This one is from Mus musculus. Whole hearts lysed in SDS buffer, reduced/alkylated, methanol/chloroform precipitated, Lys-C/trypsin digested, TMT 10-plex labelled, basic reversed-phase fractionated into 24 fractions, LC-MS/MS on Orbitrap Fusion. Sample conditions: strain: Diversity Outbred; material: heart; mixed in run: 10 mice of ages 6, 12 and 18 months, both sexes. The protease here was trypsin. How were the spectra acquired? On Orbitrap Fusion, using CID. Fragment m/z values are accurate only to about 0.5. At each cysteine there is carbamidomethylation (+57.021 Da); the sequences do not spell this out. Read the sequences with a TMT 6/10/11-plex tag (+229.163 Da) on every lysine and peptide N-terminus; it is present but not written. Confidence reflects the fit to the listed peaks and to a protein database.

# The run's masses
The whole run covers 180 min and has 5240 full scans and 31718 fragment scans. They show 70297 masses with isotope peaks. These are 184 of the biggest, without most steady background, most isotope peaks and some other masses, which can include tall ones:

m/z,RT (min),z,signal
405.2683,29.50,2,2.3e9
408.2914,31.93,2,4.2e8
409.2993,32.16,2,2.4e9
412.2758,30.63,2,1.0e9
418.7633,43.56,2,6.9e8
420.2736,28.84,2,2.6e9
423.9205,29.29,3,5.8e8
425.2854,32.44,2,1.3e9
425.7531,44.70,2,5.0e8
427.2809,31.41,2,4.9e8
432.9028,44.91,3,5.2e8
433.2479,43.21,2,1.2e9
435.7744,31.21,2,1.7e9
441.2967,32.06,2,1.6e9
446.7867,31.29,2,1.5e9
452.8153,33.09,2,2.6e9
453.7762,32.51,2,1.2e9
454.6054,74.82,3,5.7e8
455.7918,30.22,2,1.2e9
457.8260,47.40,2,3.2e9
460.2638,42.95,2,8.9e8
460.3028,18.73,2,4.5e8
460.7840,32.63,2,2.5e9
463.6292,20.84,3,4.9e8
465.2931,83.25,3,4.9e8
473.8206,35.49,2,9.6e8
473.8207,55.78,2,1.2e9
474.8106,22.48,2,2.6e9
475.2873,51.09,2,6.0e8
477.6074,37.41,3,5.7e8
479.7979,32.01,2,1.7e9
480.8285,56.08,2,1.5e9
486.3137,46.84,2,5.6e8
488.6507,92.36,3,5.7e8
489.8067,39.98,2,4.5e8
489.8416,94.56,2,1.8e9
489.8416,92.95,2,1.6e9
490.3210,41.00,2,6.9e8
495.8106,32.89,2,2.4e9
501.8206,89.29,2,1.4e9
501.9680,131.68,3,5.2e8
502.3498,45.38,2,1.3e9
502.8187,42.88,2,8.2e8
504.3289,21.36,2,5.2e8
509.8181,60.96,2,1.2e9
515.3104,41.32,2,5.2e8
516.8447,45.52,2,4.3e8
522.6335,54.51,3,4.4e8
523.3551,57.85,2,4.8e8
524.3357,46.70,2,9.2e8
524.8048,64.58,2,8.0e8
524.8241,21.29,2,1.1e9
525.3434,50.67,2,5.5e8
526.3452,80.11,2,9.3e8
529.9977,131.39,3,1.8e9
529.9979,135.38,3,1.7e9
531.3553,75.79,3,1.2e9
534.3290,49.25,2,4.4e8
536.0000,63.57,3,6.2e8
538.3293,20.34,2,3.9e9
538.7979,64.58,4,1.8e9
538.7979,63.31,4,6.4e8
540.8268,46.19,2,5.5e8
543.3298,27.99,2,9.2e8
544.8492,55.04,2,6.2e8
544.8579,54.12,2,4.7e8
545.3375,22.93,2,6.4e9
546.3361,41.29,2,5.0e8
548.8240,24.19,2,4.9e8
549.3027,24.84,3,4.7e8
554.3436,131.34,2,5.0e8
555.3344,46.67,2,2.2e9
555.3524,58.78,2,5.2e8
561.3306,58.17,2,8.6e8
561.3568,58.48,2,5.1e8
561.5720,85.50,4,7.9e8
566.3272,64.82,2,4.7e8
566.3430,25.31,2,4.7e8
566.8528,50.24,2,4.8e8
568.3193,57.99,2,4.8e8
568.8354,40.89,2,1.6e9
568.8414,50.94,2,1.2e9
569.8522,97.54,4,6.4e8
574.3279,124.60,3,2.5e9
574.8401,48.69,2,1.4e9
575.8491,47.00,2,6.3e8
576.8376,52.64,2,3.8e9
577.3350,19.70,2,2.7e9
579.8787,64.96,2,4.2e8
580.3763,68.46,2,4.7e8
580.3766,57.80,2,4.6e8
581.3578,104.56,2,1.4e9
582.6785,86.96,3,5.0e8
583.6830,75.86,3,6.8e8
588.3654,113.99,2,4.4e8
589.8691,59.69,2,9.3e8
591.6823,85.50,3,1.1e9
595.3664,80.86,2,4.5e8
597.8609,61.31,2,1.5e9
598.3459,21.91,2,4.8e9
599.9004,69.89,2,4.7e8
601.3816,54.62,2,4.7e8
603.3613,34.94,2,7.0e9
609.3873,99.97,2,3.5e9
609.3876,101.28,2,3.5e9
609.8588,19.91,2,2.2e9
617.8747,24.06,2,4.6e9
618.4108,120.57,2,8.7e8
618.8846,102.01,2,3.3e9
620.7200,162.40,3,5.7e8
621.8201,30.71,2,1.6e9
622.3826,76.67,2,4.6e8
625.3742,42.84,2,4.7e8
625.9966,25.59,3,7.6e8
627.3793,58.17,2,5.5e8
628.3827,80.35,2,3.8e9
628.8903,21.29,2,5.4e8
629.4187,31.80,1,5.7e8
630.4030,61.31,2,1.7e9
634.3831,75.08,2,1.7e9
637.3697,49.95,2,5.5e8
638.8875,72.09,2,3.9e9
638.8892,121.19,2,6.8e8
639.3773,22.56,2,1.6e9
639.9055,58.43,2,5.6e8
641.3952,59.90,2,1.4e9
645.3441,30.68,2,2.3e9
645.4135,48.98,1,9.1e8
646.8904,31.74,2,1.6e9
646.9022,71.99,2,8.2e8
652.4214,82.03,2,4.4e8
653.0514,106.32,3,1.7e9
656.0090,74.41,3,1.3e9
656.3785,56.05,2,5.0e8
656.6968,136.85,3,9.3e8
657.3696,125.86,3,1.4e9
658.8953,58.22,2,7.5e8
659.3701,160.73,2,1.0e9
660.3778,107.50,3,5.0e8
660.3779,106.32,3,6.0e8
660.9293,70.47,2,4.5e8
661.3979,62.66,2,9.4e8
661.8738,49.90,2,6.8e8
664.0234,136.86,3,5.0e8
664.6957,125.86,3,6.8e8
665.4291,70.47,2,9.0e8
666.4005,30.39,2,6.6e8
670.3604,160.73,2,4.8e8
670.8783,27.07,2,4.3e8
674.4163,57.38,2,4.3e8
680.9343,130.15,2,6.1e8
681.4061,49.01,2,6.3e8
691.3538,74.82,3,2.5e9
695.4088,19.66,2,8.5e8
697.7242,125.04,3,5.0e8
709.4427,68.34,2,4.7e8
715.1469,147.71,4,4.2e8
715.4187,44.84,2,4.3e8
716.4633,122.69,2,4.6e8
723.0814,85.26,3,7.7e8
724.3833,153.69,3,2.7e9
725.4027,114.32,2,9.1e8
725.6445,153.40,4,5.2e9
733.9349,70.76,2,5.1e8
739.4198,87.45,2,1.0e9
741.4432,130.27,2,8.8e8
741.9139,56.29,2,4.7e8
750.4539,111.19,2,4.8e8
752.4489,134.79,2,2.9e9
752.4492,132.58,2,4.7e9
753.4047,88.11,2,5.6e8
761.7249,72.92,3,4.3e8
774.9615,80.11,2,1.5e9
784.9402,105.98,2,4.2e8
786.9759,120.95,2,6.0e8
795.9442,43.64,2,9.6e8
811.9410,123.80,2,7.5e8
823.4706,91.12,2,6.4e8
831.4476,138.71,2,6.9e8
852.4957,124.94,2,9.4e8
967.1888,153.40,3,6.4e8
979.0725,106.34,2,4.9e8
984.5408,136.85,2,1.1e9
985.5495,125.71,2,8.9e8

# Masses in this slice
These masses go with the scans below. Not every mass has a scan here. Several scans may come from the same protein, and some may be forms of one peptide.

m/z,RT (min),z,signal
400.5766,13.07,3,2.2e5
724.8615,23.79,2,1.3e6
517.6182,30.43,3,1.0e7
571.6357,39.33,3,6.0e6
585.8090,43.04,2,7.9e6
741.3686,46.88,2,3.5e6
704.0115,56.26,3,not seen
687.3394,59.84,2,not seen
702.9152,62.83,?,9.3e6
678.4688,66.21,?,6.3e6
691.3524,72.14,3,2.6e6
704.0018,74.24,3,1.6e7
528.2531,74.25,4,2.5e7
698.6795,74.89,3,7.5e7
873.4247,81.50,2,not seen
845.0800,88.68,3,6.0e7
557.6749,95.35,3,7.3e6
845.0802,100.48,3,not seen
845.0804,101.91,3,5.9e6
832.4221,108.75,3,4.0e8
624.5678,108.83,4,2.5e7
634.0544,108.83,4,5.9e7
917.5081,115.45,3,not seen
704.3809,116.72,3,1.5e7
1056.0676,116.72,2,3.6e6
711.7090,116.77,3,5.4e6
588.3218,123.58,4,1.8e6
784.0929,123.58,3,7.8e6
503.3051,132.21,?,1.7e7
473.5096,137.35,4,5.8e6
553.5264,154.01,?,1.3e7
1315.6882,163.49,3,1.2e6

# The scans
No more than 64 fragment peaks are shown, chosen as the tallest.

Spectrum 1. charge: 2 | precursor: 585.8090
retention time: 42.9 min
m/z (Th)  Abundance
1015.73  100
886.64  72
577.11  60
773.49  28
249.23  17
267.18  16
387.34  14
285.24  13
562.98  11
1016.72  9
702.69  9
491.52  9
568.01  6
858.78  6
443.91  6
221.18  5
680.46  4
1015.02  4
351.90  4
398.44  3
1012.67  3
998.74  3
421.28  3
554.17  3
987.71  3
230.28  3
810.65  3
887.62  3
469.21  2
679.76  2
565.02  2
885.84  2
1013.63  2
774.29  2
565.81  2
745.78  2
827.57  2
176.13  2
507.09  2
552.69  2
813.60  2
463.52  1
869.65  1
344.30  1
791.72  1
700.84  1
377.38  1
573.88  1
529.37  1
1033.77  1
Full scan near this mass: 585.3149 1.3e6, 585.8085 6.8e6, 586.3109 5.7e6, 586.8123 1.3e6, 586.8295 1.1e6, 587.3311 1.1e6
Peak assignments: y2 at 285.24 | y3 at 398.44 | y4 at 469.21 | y6 at 680.46 | b2 at 491.52 | b4 at 702.69 | b5 at 773.49 | b6 at 886.64 | b7 at 1015.73 | y2-H2O at 267.18 | y7-NH3 at 810.65 | b7-NH3 at 998.74 | a6 at 858.78 | a7 at 987.71 | parent-H2O++ at 577.11 | b5 isotope at 774.29 | b6 isotope at 887.62 | b7 isotope at 1016.72
What it could be:
* NFPNAIEH (high)
From: Ubiquitin-like modifier-activating enzyme 1 (Uba1, Q02053) (or a close relative)

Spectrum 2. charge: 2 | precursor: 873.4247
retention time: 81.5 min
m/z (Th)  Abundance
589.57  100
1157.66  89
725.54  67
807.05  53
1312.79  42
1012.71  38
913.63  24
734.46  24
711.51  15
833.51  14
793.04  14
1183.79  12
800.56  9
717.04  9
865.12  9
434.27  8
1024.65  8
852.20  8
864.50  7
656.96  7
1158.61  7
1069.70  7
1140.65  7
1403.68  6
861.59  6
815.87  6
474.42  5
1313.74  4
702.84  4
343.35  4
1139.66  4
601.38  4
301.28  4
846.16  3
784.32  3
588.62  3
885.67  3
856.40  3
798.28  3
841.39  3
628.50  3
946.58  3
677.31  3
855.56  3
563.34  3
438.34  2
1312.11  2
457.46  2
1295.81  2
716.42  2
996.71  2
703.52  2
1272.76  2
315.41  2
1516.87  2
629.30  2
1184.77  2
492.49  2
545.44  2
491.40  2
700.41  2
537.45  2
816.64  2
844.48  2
Peak assignments: y3 at 434.27 | y4 at 563.34 | y5 at 677.31 | y6 at 734.46 | y7 at 833.51 | y8 at 946.58 | y10 at 1157.66 | y12 at 1403.68 | b1 at 343.35 | b2 at 474.42 | b3 at 589.57 | b5 at 800.56 | b6 at 913.63 | b7 at 1012.71 | b8 at 1069.70 | b9 at 1183.79 | b10 at 1312.79 | b11++ at 725.54 | b12++ at 807.05 | y6-H2O at 716.42 | y10-H2O at 1139.66 | y10-NH3 at 1140.65 | b10-NH3 at 1295.81 | a1 at 315.41 | a6 at 885.67 | parent-H2O++ at 864.50 | y10 isotope at 1158.61 | b9 isotope at 1184.77 | b10 isotope at 1313.74
What it could be:
* IMDPNIVGNEHYD (high)
From: ATP synthase F(1) complex catalytic subunit beta, mitochondrial (Atp5f1b, P56480)

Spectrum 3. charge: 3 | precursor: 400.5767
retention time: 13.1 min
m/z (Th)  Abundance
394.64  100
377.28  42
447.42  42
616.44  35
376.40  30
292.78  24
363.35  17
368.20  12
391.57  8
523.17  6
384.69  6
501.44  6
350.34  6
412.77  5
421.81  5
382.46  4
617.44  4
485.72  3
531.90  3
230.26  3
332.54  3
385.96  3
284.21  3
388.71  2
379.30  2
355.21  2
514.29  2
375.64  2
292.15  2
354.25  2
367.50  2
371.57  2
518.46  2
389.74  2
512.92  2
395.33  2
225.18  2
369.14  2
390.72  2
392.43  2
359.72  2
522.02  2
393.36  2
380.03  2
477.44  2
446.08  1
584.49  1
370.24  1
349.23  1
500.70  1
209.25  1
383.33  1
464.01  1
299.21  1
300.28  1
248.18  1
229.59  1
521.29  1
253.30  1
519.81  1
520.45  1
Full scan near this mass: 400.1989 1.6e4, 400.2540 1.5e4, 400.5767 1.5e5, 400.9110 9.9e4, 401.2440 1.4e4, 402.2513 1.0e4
Peak assignments: y1 at 376.40 | y2 at 447.42 | y3++ at 292.78 | y4++ at 350.34 | b3 at 501.44 | b4 at 616.44 | b5++ at 377.28 | b6++ at 412.77 | b5-H2O++ at 368.20 | parent-H2O+++ at 394.64 | b4 isotope at 617.44
What it could be:
* TAVDHAK (low)
From: Large ribosomal subunit protein uL22m (Mrpl22, Q8BU88), if the peptide is right

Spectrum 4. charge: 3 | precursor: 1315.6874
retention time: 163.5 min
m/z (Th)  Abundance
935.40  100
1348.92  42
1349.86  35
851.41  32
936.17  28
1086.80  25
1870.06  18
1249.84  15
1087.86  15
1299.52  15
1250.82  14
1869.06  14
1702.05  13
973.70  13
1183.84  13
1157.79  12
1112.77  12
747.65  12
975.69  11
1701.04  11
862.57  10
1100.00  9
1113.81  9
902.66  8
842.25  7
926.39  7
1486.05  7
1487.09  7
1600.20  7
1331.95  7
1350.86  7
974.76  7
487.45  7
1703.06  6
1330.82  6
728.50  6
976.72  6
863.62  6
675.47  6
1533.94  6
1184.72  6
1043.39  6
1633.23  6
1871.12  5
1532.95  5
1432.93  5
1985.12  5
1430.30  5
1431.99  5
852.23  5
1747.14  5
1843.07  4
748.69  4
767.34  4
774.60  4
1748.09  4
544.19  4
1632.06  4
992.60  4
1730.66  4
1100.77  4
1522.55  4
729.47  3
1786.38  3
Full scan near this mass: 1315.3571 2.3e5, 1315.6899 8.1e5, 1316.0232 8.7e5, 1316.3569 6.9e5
Peak assignments: no ion series assigned
What it could be: none found

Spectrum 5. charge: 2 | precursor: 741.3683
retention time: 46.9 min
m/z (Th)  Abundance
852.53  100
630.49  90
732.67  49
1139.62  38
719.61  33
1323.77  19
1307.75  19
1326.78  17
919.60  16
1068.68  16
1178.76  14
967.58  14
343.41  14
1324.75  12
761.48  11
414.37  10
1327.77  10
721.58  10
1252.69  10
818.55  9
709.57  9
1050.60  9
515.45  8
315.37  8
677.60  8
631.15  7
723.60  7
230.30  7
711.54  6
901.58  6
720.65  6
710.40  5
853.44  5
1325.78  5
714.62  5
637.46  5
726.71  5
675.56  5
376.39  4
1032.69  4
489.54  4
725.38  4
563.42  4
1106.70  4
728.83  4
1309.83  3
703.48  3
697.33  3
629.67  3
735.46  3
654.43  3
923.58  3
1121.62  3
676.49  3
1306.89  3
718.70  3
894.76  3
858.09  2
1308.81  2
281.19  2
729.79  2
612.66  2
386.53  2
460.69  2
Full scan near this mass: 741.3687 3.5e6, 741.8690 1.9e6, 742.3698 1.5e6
Peak assignments: y4 at 563.42 | y6 at 721.58 | y7 at 852.53 | y8 at 967.58 | y9 at 1068.68 | y10 at 1139.62 | b1 at 343.41 | b3 at 515.45 | b4 at 630.49 | b5 at 761.48 | b6 at 818.55 | b7 at 919.60 | b8 at 1050.60 | b9 at 1178.76 | b10 at 1307.75 | y6-H2O at 703.48 | y10-H2O at 1121.62 | b7-H2O at 901.58 | b8-H2O at 1032.69 | a1 at 315.37 | a2 at 386.53 | b2 or y3-H2O at 414.37 | parent-H2O++ at 732.67 | y7 isotope at 853.44 | b10 isotope at 1308.81
What it could be:
* LATDMGTMQER (high)
From: ATP synthase F(1) complex catalytic subunit beta, mitochondrial (Atp5f1b, P56480)

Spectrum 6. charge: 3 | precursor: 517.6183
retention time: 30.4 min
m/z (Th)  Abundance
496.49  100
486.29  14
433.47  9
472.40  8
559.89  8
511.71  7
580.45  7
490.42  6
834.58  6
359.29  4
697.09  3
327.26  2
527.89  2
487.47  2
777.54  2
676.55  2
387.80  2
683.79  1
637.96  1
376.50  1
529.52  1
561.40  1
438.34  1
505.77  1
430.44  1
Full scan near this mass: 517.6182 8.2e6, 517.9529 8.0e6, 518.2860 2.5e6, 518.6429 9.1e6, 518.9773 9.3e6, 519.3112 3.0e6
Peak assignments: y2 at 433.47 | y3 at 580.45 | b2 at 430.44 | b3 at 529.52 | b4 at 676.55 | b5 at 777.54 | b6 at 834.58 | b7++ at 486.29 | b8++ at 559.89
What it could be:
* AEVFTGHM(ox)GK (high)
From: ATP synthase F(1) complex catalytic subunit beta, mitochondrial (Atp5f1b, P56480)

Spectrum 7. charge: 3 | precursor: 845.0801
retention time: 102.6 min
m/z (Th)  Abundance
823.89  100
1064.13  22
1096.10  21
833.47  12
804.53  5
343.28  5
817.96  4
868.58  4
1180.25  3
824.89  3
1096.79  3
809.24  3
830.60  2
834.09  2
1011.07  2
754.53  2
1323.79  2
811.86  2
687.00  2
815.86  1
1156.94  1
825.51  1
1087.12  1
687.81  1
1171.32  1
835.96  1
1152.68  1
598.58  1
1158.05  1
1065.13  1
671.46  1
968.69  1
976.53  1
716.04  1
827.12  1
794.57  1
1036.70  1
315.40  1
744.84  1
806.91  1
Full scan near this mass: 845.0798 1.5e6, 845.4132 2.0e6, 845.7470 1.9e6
Peak assignments: y7 at 868.58 | y14++ at 809.24 | y20++ at 1096.10 | b1 at 343.28 | b14++ at 833.47 | b20++ at 1180.25
What it could be:
* IPSAVGYQPTLATDMGTM(ox)QER + a sodium ion in place of a proton (+21.982 Da) (site open) (very low)
* IPSAVGYQPTLATDM(ox)GTMQER with a sodium ion in place of a proton (+21.982 Da) (unlocalised) (very low)
From: ATP synthase F(1) complex catalytic subunit beta, mitochondrial (Atp5f1b, P56480), if the peptide is right

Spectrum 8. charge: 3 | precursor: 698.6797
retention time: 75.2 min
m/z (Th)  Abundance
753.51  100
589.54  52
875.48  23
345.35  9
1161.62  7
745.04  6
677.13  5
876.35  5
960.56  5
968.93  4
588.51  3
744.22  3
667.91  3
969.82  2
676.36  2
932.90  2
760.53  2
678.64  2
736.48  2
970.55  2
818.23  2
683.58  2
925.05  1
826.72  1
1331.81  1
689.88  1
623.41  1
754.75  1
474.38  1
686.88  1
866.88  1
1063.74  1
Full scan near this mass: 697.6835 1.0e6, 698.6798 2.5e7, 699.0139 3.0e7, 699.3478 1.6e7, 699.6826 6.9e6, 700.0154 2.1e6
Peak assignments: y3 at 345.35 | y13++ at 753.51 | b3 at 589.54 | b10++ at 667.91 | b13++ at 875.48 | b15++ at 960.56
What it could be:
* IMDPNIVGNEHYDVAR with a sodium ion in place of a proton (+21.982 Da); the site is not settled (fairly high)
From: ATP synthase F(1) complex catalytic subunit beta, mitochondrial (Atp5f1b, P56480)

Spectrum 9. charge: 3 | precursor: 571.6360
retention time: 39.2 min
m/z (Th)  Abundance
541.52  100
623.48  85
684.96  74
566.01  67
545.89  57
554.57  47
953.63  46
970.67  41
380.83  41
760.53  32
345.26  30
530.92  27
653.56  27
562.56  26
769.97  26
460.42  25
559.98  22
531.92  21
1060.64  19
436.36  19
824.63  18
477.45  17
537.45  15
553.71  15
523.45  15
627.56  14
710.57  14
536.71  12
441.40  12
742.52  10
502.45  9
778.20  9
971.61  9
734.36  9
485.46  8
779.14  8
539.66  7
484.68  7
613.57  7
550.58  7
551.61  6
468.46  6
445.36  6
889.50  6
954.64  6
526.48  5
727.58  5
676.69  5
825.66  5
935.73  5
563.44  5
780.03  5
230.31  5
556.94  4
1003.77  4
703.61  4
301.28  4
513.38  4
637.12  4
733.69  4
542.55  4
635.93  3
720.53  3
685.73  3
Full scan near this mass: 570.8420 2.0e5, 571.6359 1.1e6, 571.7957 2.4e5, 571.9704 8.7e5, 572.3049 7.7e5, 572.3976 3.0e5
Relative to scan 8, the neutral mass is about 381.13 Da lighter. The peaks in common include scan 8's y3. Shifted by that mass, divided by the ion's charge: that scan's b10++ to 477.45 (b7++ here), b13++ to 684.96 (b10++ here), b15++ to 769.97 (b12++ here).
Peak assignments: y3 at 345.26 | y4 at 460.42 | y5 at 623.48 | y6 at 760.53 | y6++ at 380.83 | y7 at 889.50 | y7++ at 445.36 | y8++ at 502.45 | y9 at 1060.64 | y9++ at 530.92 | y11++ at 637.12 | b2 at 441.40 | b3 at 554.57 | b4 at 653.56 | b5 at 710.57 | b6 at 824.63 | b7 at 953.63 | b7++ at 477.45 | b8++ at 545.89 | b9++ at 627.56 | b10++ at 684.96 | b11++ at 734.36 | b12++ at 769.97 | y6-H2O at 742.52 | y7-H2O++ at 436.36 | b7-H2O at 935.73 | b7-H2O++ at 468.46 | a3 at 526.48 | parent-H2O+++ at 566.01 | b6 isotope at 825.66 | b7 isotope at 954.64
What it could be:
* PNIVGNEHYDVAR (high)
From: ATP synthase F(1) complex catalytic subunit beta, mitochondrial (Atp5f1b, P56480)

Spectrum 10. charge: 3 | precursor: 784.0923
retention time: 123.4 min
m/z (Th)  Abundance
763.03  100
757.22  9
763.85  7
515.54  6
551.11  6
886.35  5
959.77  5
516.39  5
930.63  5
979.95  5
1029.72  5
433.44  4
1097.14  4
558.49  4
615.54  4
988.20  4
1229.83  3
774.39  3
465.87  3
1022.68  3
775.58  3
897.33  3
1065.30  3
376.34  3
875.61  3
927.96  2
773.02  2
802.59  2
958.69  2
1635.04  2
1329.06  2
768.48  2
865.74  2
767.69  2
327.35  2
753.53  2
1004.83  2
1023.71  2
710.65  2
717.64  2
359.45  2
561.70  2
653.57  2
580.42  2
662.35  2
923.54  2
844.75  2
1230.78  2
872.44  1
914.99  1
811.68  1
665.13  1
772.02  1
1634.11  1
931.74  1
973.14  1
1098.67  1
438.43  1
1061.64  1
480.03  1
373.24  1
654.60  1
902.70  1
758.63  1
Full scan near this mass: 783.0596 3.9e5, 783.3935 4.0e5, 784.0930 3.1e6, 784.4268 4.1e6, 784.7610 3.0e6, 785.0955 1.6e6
Against scan 6, the neutral mass is about 799.42 Da heavier. Recurring here: that scan's y2. Shifted by that mass, divided by the ion's charge: scan 6's b2 to 1229.83 (b9 here), b7++ to 886.35 (b14++ here), b8++ to 959.77 (b15++ here).
Peak assignments: y1 at 376.34 | y2 at 433.44 | y6 at 875.61 | y7 at 1022.68 | y14++ at 897.33 | b3 at 558.49 | b5 at 802.59 | b6 at 930.63 | b7 at 1029.72 | b8++ at 551.11 | b9 at 1229.83 | b9++ at 615.54 | b14++ at 886.35 | b15++ at 959.77 | b16++ at 988.20 | b6 isotope at 931.74 | y7 isotope at 1023.71 | b9 isotope at 1230.78
What it could be:
* LSQPFQVAEVFTGHM(ox)GK (high)
From: ATP synthase F(1) complex catalytic subunit beta, mitochondrial (Atp5f1b, P56480)

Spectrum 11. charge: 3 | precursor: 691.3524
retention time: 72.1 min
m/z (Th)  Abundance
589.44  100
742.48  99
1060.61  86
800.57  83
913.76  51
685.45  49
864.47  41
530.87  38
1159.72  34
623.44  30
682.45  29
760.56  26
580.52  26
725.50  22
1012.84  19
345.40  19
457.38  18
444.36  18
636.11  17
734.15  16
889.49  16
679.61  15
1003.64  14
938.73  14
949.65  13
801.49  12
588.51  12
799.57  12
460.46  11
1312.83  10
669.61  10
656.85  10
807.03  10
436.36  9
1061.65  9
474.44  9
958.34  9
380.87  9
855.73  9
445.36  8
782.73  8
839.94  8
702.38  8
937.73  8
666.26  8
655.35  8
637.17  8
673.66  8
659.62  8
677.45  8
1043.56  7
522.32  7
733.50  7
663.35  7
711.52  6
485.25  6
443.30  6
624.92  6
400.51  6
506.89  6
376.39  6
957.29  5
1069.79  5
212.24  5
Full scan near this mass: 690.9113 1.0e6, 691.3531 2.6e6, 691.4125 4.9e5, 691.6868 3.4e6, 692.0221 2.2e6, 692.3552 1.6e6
Compared with scan 8, the neutral mass is about 21.98 Da lighter. The peaks in common include that scan's b3 and y3. Shifted by that mass, divided by the ion's charge: scan 8's b13++ to 864.47, b15++ to 949.65, y13++ to 742.48.
Peak assignments: y3 at 345.40 | y4 at 460.46 | y5 at 623.44 | y6 at 760.56 | y6++ at 380.87 | y7 at 889.49 | y8 at 1003.64 | y9 at 1060.61 | y9++ at 530.87 | y10 at 1159.72 | y10++ at 580.52 | y13++ at 742.48 | b2 at 474.44 | b3 at 589.44 | b5 at 800.57 | b7 at 1012.84 | b8 at 1069.79 | b10 at 1312.83 | b11++ at 725.50 | b12++ at 807.03 | b13++ at 864.47 | b15++ at 949.65 | y4-NH3 at 443.30 | y9-NH3 at 1043.56 | y13-H2O++ at 733.50 | b13-H2O++ at 855.73 | b6 or b14++ at 913.76 | b5 isotope at 801.49 | y9 isotope at 1061.65
What it could be:
* IMDPNIVGNEHYDVAR (high)
From: ATP synthase F(1) complex catalytic subunit beta, mitochondrial (Atp5f1b, P56480)

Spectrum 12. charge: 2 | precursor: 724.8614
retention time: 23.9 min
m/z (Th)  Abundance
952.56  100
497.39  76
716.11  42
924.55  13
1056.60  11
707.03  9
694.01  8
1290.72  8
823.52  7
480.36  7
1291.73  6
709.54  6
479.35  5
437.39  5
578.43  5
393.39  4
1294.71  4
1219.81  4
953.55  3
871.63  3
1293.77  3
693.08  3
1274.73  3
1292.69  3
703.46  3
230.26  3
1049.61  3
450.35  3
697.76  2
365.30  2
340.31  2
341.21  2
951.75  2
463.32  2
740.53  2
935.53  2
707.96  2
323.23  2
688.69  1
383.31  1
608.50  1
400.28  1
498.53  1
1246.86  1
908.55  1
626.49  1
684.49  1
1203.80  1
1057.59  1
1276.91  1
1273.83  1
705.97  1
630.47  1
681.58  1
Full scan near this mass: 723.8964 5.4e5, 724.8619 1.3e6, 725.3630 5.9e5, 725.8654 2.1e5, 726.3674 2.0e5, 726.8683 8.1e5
Peak assignments: y5 at 497.39 | y8 at 871.63 | y10 at 1056.60 | b1 at 393.39 | b2 at 450.35 | b3 at 578.43 | b4 at 709.54 | b5 at 823.52 | b6 at 952.56 | b7 at 1049.61 | b10 at 1274.73 | y5-H2O at 479.35 | y5-NH3 at 480.36 | a1 at 365.30 | a6 at 924.55 | parent-H2O++ at 716.11 | y5 isotope at 498.53 | b6 isotope at 953.55 | y10 isotope at 1057.59
What it could be:
* YGQMNEPPGAR (high)
From: ATP synthase F(1) complex catalytic subunit beta, mitochondrial (Atp5f1b, P56480)

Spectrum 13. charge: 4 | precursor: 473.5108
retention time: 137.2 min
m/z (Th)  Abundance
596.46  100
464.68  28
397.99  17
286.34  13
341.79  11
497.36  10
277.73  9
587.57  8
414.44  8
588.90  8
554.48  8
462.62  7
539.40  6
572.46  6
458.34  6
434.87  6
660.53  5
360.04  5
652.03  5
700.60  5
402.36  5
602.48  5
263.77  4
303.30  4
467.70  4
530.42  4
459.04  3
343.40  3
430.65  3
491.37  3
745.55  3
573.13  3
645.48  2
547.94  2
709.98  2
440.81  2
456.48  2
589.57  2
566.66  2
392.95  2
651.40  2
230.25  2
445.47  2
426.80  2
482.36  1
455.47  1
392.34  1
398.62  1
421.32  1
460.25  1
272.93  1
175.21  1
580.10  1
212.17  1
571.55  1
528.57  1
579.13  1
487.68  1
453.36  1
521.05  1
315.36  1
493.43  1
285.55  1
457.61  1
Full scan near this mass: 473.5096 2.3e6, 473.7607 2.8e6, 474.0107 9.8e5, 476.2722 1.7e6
Peak assignments: y2 at 303.30 | y3 at 402.36 | y5 at 602.48 | y8++ at 491.37 | y9++ at 547.94 | y10++ at 596.46 | y11++ at 660.53 | b1 at 343.40 | b2 at 414.44 | b4 at 572.46 | b5 at 700.60 | b9++ at 588.90 | b10++ at 645.48 | b11++ at 709.98 | b12++ at 745.55 | y2-NH3 at 286.34 | y10-H2O++ at 587.57 | b4-H2O at 554.48 | b8-H2O++ at 530.42
What it could be:
* LAGTQPLEVLEAVQR with a calcium ion in place of two protons (+37.947 Da); the site is not settled (fairly high)
From: Ubiquitin-like modifier-activating enzyme 1 (Uba1, Q02053)

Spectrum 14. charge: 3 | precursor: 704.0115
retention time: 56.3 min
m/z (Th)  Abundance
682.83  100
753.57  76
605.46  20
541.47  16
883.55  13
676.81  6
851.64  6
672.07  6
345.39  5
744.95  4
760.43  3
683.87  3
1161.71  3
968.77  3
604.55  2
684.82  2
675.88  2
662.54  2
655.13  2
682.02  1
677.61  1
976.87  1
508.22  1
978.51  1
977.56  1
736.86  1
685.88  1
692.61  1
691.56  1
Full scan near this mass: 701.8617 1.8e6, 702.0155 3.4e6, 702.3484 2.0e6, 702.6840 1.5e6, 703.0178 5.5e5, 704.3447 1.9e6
Peak assignments: y3 at 345.39 | y6 at 760.43 | y13++ at 753.57 | b3 at 605.46 | b13++ at 883.55 | b15++ at 968.77
What it could be:
* IM(ox)DPNIVGNEHYDVAR with a sodium ion in place of a proton (+21.982 Da) (unlocalised) (low)
From: ATP synthase F(1) complex catalytic subunit beta, mitochondrial (Atp5f1b, P56480), if the peptide is right

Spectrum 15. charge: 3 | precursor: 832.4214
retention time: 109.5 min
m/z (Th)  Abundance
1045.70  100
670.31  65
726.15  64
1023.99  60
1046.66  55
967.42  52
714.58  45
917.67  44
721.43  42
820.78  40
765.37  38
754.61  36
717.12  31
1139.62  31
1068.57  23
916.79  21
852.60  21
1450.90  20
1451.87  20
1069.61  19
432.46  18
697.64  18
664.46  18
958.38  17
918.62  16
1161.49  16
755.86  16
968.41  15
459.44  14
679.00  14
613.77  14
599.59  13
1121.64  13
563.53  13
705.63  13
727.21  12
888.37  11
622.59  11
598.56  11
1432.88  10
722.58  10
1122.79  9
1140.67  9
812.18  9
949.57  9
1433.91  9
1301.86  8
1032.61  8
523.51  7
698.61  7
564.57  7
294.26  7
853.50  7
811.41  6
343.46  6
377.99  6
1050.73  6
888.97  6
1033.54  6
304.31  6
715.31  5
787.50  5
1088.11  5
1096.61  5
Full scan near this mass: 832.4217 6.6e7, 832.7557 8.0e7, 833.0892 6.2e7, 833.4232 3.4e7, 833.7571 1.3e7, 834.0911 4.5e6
Relative to scan 5, the neutral mass is about 1013.52 Da heavier. Shared peaks include scan 5's b1, y4, y6, y7, y9 and y10.
Peak assignments: y2 at 304.31 | y3 at 432.46 | y4 at 563.53 | y5 at 664.46 | y6 at 721.43 | y7 at 852.60 | y9 at 1068.57 | y10 at 1139.62 | y13 at 1450.90 | y13++ at 726.15 | b1 at 343.46 | b4 at 598.56 | b5 at 697.64 | b6 at 754.61 | b6++ at 377.99 | b7 at 917.67 | b7++ at 459.44 | b8 at 1045.70 | b8++ at 523.51 | b10++ at 622.59 | b11++ at 679.00 | b12++ at 714.58 | b13++ at 765.37 | b15++ at 888.37 | b16++ at 916.79 | b18++ at 1032.61 | b19++ at 1096.61 | b20++ at 1161.49 | y10-H2O at 1121.64 | y13-H2O++ at 717.12 | b10-H2O++ at 613.77 | b11-H2O++ at 670.31 | b12-H2O++ at 705.63 | b17-H2O++ at 958.38 | b18-H2O++ at 1023.99 | y17++ or y8-H2O at 949.57 | b17++ or y8 at 967.42 | b5 isotope at 698.61 | y6 isotope at 722.58 | y7 isotope at 853.50 | b7 isotope at 918.62 | b8 isotope at 1046.66 | y9 isotope at 1069.61 | y10-H2O isotope at 1122.79 | y10 isotope at 1140.67 | y13 isotope at 1451.87
What it could be:
* IPSAVGYQPTLATDMGTMQER (high)
From: ATP synthase F(1) complex catalytic subunit beta, mitochondrial (Atp5f1b, P56480)

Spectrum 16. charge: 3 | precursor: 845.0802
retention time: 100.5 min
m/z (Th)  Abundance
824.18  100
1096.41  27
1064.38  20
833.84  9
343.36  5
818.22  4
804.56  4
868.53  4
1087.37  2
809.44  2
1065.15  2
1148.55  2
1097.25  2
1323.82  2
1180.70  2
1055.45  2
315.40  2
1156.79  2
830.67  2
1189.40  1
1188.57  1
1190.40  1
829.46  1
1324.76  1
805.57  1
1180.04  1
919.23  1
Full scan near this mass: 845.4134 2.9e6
Peak assignments: y7 at 868.53 | y20++ at 1096.41 | b1 at 343.36 | b14++ at 833.84 | b14-H2O++ at 824.18
What it could be:
* IPSAVGYQPTLATDMGTM(ox)QER with a sodium ion in place of a proton (+21.982 Da); the site is not settled (very low)
* IPSAVGYQPTLATDM(ox)GTMQER with a sodium ion in place of a proton (+21.982 Da); the site is not settled (very low)
From: ATP synthase F(1) complex catalytic subunit beta, mitochondrial (Atp5f1b, P56480), if the peptide is right

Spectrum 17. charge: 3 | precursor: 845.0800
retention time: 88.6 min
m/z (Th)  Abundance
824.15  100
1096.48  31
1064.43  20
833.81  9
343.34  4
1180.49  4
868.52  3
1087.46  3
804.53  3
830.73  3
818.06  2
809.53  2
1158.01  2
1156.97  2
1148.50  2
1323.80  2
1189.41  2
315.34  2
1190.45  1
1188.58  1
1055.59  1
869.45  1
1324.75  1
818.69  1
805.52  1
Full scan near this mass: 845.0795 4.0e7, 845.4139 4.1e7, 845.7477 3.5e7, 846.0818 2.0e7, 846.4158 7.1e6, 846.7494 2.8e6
Peak assignments: y7 at 868.52 | y20++ at 1096.48 | b1 at 343.34 | b14++ at 833.81 | b20++ at 1180.49 | b14-H2O++ at 824.15 | y7 isotope at 869.45
What it could be:
* IPSAVGYQPTLATDMGTM(ox)QER with a sodium ion in place of a proton (+21.982 Da) (unlocalised) (very low)
* IPSAVGYQPTLATDM(ox)GTMQER plus a sodium ion in place of a proton (+21.982 Da), site not determined (very low)
From: ATP synthase F(1) complex catalytic subunit beta, mitochondrial (Atp5f1b, P56480), if the peptide is right

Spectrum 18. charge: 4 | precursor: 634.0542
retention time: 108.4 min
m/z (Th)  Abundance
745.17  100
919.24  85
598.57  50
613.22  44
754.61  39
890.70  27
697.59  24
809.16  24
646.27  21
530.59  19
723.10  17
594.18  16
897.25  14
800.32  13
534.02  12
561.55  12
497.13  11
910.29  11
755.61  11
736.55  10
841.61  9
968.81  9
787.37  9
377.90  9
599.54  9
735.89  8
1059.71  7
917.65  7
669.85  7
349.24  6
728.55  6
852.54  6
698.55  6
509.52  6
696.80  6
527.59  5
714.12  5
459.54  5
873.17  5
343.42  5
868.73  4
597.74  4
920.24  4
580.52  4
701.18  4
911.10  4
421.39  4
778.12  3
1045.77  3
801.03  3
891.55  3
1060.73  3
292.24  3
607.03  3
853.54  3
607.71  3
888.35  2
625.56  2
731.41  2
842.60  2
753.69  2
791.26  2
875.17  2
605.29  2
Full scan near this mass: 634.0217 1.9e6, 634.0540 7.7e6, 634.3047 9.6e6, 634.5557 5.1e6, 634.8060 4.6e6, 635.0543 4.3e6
Peak assignments: y7 at 852.54 | y13++ at 745.17 | y14++ at 809.16 | y15++ at 890.70 | y16++ at 919.24 | y17++ at 968.81 | b1 at 343.42 | b3 at 527.59 | b4 at 598.57 | b5 at 697.59 | b6 at 754.61 | b6++ at 377.90 | b7 at 917.65 | b8 at 1045.77 | b14++ at 841.61 | b3-H2O at 509.52 | b6-H2O or y13-NH3++ at 736.55 | b4 isotope at 599.54 | b5 isotope at 698.55 | b6 isotope at 755.61 | y7 isotope at 853.54
What it could be:
* IPSAVGYQPTLATDMGTMQER plus a calcium ion in place of two protons (+37.947 Da), site not determined (low)
From: ATP synthase F(1) complex catalytic subunit beta, mitochondrial (Atp5f1b, P56480), if the peptide is right

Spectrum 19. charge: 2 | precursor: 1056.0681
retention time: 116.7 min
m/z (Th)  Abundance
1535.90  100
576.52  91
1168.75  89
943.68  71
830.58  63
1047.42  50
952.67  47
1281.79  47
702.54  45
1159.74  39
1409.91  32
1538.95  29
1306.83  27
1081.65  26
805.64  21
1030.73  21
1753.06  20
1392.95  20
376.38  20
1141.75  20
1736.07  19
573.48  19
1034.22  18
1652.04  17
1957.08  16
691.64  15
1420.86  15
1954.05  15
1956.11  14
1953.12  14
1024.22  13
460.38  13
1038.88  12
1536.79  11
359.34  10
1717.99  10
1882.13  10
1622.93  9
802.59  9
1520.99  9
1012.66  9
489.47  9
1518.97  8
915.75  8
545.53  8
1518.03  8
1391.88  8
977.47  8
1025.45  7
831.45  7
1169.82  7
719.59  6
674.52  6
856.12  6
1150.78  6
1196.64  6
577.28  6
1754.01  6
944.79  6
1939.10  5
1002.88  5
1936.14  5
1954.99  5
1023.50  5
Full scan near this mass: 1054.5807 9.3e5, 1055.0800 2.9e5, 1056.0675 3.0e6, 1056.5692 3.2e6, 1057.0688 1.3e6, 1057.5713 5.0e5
Peak assignments: y1 at 376.38 | y2 at 489.47 | y3 at 576.52 | y4 at 691.64 | y5 at 805.64 | y6 at 952.67 | y7 at 1081.65 | y8 at 1168.75 | y9 at 1281.79 | y10 at 1409.91 | y11 at 1538.95 | y12 at 1652.04 | y13 at 1753.06 | b1 at 359.34 | b2 at 460.38 | b3 at 573.48 | b4 at 702.54 | b5 at 830.58 | b6 at 943.68 | b7 at 1030.73 | b8 at 1159.74 | b9 at 1306.83 | b10 at 1420.86 | b11 at 1535.90 | b12 at 1622.93 | y8-H2O at 1150.78 | y10-H2O at 1391.88 | y11-H2O at 1520.99 | b7-H2O at 1012.66 | b8-H2O at 1141.75 | b11-H2O at 1518.03 | b13-H2O at 1717.99 | a3 at 545.53 | a5 at 802.59 | a6 at 915.75 | y10-NH3 or a10 at 1392.95 | b13 or y13-NH3 at 1736.07 | parent-H2O++ at 1047.42 | b5 isotope at 831.45 | b6 isotope at 944.79 | y8 isotope at 1169.82 | b11 isotope at 1536.79 | y13 isotope at 1754.01
What it could be:
* ETLEQLSEFNDSLK (high)
From: Protein LZIC (Lzic, Q8K3C3)

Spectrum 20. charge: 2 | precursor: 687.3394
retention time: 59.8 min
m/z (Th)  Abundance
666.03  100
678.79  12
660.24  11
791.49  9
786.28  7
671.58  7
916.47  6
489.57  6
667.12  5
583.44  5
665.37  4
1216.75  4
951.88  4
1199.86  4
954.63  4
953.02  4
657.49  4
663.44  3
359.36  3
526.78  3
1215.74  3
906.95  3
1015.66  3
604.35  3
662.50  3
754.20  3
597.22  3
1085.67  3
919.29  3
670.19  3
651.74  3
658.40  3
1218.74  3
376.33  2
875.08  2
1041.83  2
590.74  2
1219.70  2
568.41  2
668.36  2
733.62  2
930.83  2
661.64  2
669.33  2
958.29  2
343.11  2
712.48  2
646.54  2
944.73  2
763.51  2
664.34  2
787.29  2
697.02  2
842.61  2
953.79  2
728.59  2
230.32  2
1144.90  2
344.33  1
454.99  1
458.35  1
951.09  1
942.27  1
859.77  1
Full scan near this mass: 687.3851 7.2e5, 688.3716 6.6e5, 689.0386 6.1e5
Peak assignments: y4 at 583.44 | y7 at 916.47 | y8 at 1015.66 | b1 at 359.36 | b4 at 662.50 | b5 at 791.49 | b6 at 954.63 | b7 at 1085.67 | b8 at 1199.86 | parent-H2O++ at 678.79
What it could be:
* EVGFEYMNR (fairly high)
From: Peroxisome biogenesis factor 2 (Pex2, P55098)

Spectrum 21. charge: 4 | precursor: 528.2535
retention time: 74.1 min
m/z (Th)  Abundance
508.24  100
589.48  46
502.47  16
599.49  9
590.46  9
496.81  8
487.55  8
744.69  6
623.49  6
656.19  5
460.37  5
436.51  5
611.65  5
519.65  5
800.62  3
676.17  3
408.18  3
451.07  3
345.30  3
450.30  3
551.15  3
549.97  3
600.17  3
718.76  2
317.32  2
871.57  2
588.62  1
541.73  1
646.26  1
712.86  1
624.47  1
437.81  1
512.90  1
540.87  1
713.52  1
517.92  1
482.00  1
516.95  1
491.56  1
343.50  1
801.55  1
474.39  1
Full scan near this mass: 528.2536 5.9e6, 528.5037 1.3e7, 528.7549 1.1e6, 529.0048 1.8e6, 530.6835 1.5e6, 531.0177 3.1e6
Against scan 11, the neutral mass is about 37.95 Da heavier. Recurring here: that scan's b3, b5, y3, y4 and y5. Shifted by that mass, divided by the ion's charge: that scan's b11++ to 744.69, y9++ to 549.97, y10++ to 599.49.
Peak assignments: y3 at 345.30 | y4 at 460.37 | y5 at 623.49 | y9++ at 549.97 | y10++ at 599.49 | y11++ at 656.19 | y13+++ at 508.24 | b3 at 589.48 | b5 at 800.62 | b10++ at 676.17 | b11++ at 744.69 | b3 isotope at 590.46 | y5 isotope at 624.47 | b5 isotope at 801.55
What it could be:
* IMDPNIVGNEHYDVAR plus a calcium ion in place of two protons (+37.947 Da), site not determined (fairly high)
From: ATP synthase F(1) complex catalytic subunit beta, mitochondrial (Atp5f1b, P56480)

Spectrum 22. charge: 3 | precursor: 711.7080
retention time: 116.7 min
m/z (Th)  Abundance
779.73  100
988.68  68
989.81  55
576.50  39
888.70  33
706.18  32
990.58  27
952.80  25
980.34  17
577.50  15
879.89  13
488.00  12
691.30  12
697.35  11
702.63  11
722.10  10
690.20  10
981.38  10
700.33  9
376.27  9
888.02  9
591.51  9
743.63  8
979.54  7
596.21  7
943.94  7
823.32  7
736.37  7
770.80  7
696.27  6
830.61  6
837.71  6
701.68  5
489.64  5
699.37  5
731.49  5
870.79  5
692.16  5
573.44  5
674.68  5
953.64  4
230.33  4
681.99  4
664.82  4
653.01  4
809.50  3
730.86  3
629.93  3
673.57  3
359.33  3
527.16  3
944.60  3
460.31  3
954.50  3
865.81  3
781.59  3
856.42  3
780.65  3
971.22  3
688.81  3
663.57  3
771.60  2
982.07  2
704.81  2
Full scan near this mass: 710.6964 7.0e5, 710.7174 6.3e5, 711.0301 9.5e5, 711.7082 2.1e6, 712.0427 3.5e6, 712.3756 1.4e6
Against scan 19, the neutral mass is about 21.98 Da heavier. Shared peaks include that scan's b2, b3, b4, b5, y1, y3, y4 and y6.
Peak assignments: y1 at 376.27 | y3 at 576.50 | y4 at 691.30 | y6 at 952.80 | y12++ at 837.71 | y13++ at 888.02 | b2 at 460.31 | b3 at 573.44 | b4 at 702.63 | b5 at 830.61 | b8++ at 591.51 | b10++ at 722.10 | b11++ at 779.73 | y4-H2O at 673.57 | parent-H2O+++ at 706.18 | y3 isotope at 577.50 | y4 isotope at 692.16 | y6 isotope at 953.64
What it could be:
* ETLEQLSEFNDSLK plus a sodium ion in place of a proton (+21.982 Da), site not determined (fairly high)
From: Protein LZIC (Lzic, Q8K3C3)

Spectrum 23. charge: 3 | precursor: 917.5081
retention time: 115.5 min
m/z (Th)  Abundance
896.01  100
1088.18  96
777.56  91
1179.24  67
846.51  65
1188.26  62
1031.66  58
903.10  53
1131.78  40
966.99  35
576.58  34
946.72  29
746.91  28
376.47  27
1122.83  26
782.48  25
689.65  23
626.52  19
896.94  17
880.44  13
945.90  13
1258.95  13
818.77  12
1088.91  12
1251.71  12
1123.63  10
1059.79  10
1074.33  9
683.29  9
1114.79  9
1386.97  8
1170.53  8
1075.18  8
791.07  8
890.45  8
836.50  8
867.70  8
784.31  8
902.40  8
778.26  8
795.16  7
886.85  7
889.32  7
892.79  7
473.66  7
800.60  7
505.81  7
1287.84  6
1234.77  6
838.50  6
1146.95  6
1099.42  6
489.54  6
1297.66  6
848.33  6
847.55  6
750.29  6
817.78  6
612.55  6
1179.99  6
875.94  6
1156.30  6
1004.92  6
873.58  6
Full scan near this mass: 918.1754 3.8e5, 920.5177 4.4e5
Peak assignments: y1 at 376.47 | y2 at 489.54 | y3 at 576.58 | y4 at 689.65 | y5 at 818.77 | y6 at 946.72 | y7 at 1059.79 | y9 at 1258.95 | y10 at 1386.97 | b6++ at 505.81 | b8 at 1251.71 | b8++ at 626.52 | b9++ at 683.29 | b10++ at 746.91 | b11++ at 782.48 | b12++ at 846.51 | b13++ at 903.10 | b14++ at 966.99 | b15++ at 1031.66 | b16++ at 1088.18 | b17++ at 1131.78 | b18++ at 1188.26 | y5-H2O at 800.60 | b8-NH3 at 1234.77 | b17-H2O++ at 1122.83 | b18-H2O++ at 1179.24
What it could be:
* QHEEQELQLQAQLQELSLK (high)
From: Golgin subfamily A member 4 (Golga4, Q91VW5)

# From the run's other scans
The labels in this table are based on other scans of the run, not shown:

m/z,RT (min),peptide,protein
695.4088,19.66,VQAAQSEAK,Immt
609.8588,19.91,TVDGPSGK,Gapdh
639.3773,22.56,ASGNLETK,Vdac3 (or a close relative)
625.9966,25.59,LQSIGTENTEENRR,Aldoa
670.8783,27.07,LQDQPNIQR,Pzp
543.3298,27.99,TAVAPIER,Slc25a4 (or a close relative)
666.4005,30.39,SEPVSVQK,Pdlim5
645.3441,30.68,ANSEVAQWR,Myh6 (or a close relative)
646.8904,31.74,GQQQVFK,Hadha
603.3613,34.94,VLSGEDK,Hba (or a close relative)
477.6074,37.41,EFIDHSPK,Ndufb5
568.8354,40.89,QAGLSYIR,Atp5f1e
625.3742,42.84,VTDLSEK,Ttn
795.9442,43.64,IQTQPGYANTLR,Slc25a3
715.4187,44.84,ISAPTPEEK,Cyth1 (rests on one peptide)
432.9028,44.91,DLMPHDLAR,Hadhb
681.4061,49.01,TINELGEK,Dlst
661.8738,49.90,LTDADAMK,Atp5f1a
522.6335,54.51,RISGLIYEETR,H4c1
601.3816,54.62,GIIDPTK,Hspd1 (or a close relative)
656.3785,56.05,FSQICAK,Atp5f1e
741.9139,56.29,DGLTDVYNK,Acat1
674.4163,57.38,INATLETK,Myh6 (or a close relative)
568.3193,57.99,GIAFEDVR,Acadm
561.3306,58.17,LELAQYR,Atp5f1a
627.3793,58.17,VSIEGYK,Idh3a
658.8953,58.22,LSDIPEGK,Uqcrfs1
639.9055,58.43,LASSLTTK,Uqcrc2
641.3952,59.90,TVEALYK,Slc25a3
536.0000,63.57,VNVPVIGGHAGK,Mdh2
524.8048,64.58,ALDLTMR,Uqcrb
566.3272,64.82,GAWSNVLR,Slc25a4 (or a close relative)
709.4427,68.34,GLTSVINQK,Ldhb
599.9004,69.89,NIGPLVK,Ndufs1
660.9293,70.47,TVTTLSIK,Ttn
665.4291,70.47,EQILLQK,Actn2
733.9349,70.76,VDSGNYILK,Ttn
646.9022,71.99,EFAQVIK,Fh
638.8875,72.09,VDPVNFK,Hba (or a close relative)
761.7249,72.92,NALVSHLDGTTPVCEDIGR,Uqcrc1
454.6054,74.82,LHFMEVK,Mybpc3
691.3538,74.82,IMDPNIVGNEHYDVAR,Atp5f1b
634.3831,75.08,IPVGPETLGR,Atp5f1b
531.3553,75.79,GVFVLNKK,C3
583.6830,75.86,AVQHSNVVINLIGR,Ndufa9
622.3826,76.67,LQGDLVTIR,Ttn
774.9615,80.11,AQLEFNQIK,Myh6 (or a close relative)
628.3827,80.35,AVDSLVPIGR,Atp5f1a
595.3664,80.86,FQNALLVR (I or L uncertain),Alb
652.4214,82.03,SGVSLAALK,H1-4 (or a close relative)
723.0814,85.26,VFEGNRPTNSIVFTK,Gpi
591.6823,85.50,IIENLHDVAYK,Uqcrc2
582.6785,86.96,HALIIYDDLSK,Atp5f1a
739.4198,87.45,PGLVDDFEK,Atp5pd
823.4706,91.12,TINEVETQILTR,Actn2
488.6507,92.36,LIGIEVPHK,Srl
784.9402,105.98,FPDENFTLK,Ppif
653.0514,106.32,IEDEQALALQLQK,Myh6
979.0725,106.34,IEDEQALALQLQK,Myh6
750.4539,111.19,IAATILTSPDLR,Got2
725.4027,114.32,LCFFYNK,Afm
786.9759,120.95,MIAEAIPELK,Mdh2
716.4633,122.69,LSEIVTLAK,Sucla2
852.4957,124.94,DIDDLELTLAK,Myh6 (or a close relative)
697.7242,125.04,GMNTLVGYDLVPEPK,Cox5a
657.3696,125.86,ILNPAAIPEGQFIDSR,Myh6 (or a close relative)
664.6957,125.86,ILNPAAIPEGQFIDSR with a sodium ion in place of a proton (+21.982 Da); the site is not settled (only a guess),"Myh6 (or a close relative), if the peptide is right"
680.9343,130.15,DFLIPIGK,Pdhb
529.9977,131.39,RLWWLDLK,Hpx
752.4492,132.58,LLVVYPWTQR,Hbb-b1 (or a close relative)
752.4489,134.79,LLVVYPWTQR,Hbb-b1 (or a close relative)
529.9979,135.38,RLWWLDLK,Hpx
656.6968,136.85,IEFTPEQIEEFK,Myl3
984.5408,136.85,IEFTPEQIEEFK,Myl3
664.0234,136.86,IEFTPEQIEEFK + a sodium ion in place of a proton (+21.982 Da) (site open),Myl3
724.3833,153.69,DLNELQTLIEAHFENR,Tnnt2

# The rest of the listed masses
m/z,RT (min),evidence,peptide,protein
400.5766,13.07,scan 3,TAVDHAK (only a guess),"Mrpl22, if the peptide is right"
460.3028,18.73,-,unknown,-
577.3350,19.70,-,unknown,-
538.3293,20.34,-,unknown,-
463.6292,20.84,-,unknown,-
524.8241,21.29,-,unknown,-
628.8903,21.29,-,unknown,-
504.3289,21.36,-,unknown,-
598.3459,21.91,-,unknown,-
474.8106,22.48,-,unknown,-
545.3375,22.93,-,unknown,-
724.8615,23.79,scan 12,YGQMNEPPGAR,Atp5f1b
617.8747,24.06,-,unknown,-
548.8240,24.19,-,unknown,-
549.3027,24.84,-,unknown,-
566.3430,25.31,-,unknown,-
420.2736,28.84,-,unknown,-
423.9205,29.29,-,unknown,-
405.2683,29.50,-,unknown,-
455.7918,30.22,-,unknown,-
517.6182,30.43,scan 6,AEVFTGHM(ox)GK,Atp5f1b
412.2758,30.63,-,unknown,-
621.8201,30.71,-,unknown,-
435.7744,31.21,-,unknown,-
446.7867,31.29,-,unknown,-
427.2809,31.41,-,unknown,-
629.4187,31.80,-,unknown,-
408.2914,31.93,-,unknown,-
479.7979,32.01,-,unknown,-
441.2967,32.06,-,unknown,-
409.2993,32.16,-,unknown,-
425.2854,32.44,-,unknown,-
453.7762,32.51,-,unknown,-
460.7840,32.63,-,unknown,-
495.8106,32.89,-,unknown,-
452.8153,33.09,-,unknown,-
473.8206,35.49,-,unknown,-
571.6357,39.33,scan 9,PNIVGNEHYDVAR,Atp5f1b
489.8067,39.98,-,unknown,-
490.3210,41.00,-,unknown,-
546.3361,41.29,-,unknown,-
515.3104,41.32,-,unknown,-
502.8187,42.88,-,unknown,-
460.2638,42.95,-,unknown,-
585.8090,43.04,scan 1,NFPNAIEH,Uba1 (or a close relative)
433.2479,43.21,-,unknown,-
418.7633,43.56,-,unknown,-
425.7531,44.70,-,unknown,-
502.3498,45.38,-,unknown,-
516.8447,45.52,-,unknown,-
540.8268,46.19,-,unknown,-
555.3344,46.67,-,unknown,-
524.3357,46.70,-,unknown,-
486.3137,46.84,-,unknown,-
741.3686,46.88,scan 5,LATDMGTMQER,Atp5f1b
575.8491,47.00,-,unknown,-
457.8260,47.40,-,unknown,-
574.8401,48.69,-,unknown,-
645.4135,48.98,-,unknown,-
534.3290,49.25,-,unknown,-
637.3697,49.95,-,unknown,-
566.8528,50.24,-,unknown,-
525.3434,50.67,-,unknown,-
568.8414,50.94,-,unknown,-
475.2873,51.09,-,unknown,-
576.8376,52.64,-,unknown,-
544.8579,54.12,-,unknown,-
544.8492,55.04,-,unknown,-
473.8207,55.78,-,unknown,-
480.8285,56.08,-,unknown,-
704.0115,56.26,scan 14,"IM(ox)DPNIVGNEHYDVAR and a sodium ion in place of a proton (+21.982 Da), position not fixed by the fragments (only a guess)","Atp5f1b, if the peptide is right"
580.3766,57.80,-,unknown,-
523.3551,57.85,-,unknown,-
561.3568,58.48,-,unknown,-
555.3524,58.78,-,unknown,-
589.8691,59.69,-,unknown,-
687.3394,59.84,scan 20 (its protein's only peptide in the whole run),EVGFEYMNR,Pex2 (rests on one peptide)
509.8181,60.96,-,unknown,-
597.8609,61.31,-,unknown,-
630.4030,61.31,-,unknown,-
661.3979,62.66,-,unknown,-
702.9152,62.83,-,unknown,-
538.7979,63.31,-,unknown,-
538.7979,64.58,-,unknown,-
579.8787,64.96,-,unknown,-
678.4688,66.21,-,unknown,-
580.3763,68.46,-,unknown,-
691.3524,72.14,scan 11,IMDPNIVGNEHYDVAR,Atp5f1b
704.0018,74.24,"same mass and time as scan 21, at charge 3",IMDPNIVGNEHYDVAR with a calcium ion in place of two protons (+37.947 Da); the site is not settled,Atp5f1b
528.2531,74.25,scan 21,"IMDPNIVGNEHYDVAR plus a calcium ion in place of two protons (+37.947 Da), site not determined",Atp5f1b
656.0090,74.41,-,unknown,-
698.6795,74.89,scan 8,IMDPNIVGNEHYDVAR with a sodium ion in place of a proton (+21.982 Da); the site is not settled,Atp5f1b
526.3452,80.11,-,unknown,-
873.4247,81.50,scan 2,IMDPNIVGNEHYD,Atp5f1b
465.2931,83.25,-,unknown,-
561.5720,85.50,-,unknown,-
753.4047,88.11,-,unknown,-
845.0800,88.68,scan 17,IPSAVGYQPTLATDMGTM(ox)QER + a sodium ion in place of a proton (+21.982 Da) (site open) (only a guess),"Atp5f1b, if the peptide is right"
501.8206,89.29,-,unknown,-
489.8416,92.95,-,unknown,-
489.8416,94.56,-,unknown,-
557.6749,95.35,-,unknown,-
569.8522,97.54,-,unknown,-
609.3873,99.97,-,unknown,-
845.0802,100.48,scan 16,IPSAVGYQPTLATDMGTM(ox)QER + a sodium ion in place of a proton (+21.982 Da) (site open) (only a guess),"Atp5f1b, if the peptide is right"
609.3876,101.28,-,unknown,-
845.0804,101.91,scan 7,IPSAVGYQPTLATDMGTM(ox)QER + a sodium ion in place of a proton (+21.982 Da) (site open) (only a guess),"Atp5f1b, if the peptide is right"
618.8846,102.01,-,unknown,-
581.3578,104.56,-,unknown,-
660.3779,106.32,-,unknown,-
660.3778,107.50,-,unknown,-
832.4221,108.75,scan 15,IPSAVGYQPTLATDMGTMQER,Atp5f1b
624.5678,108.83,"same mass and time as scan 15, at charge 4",IPSAVGYQPTLATDMGTMQER,Atp5f1b
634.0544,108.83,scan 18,IPSAVGYQPTLATDMGTMQER with a calcium ion in place of two protons (+37.947 Da); the site is not settled (only a guess),"Atp5f1b, if the peptide is right"
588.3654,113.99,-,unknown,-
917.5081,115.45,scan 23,QHEEQELQLQAQLQELSLK,Golga4
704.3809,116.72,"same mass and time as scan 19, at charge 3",ETLEQLSEFNDSLK,Lzic
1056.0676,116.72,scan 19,ETLEQLSEFNDSLK,Lzic
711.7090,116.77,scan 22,ETLEQLSEFNDSLK + a sodium ion in place of a proton (+21.982 Da) (site open),Lzic
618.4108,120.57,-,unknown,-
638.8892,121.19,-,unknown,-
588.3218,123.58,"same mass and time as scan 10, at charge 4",LSQPFQVAEVFTGHM(ox)GK,Atp5f1b
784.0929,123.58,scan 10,LSQPFQVAEVFTGHM(ox)GK,Atp5f1b
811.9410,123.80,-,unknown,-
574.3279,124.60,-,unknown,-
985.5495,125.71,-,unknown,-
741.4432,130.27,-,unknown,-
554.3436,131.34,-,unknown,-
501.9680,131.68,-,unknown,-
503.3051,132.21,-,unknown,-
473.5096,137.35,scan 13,LAGTQPLEVLEAVQR with a calcium ion in place of two protons (+37.947 Da) (unlocalised),Uba1
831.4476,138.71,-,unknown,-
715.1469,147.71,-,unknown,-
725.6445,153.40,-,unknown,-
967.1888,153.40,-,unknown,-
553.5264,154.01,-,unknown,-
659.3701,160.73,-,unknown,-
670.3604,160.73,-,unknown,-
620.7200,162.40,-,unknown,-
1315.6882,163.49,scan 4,unknown,-

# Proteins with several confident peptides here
- Scans 1 and 13: 2 peptides of Ubiquitin-like modifier-activating enzyme 1 (Uba1, Q02053). These scans cover residues 636-643 and 679-693 of its 1058 residues. 1 of the peptides could also come from a close relative.
- Scans 2, 5, 6, 8, 9, 10, 11, 12, 15 and 21: 8 peptides of ATP synthase F(1) complex catalytic subunit beta, mitochondrial (Atp5f1b, P56480). These scans cover residues 269-279, 325-345, 407-422 and 464-480 of its 529 residues. Scans 7, 14, 16, 17 and 18 may belong here too.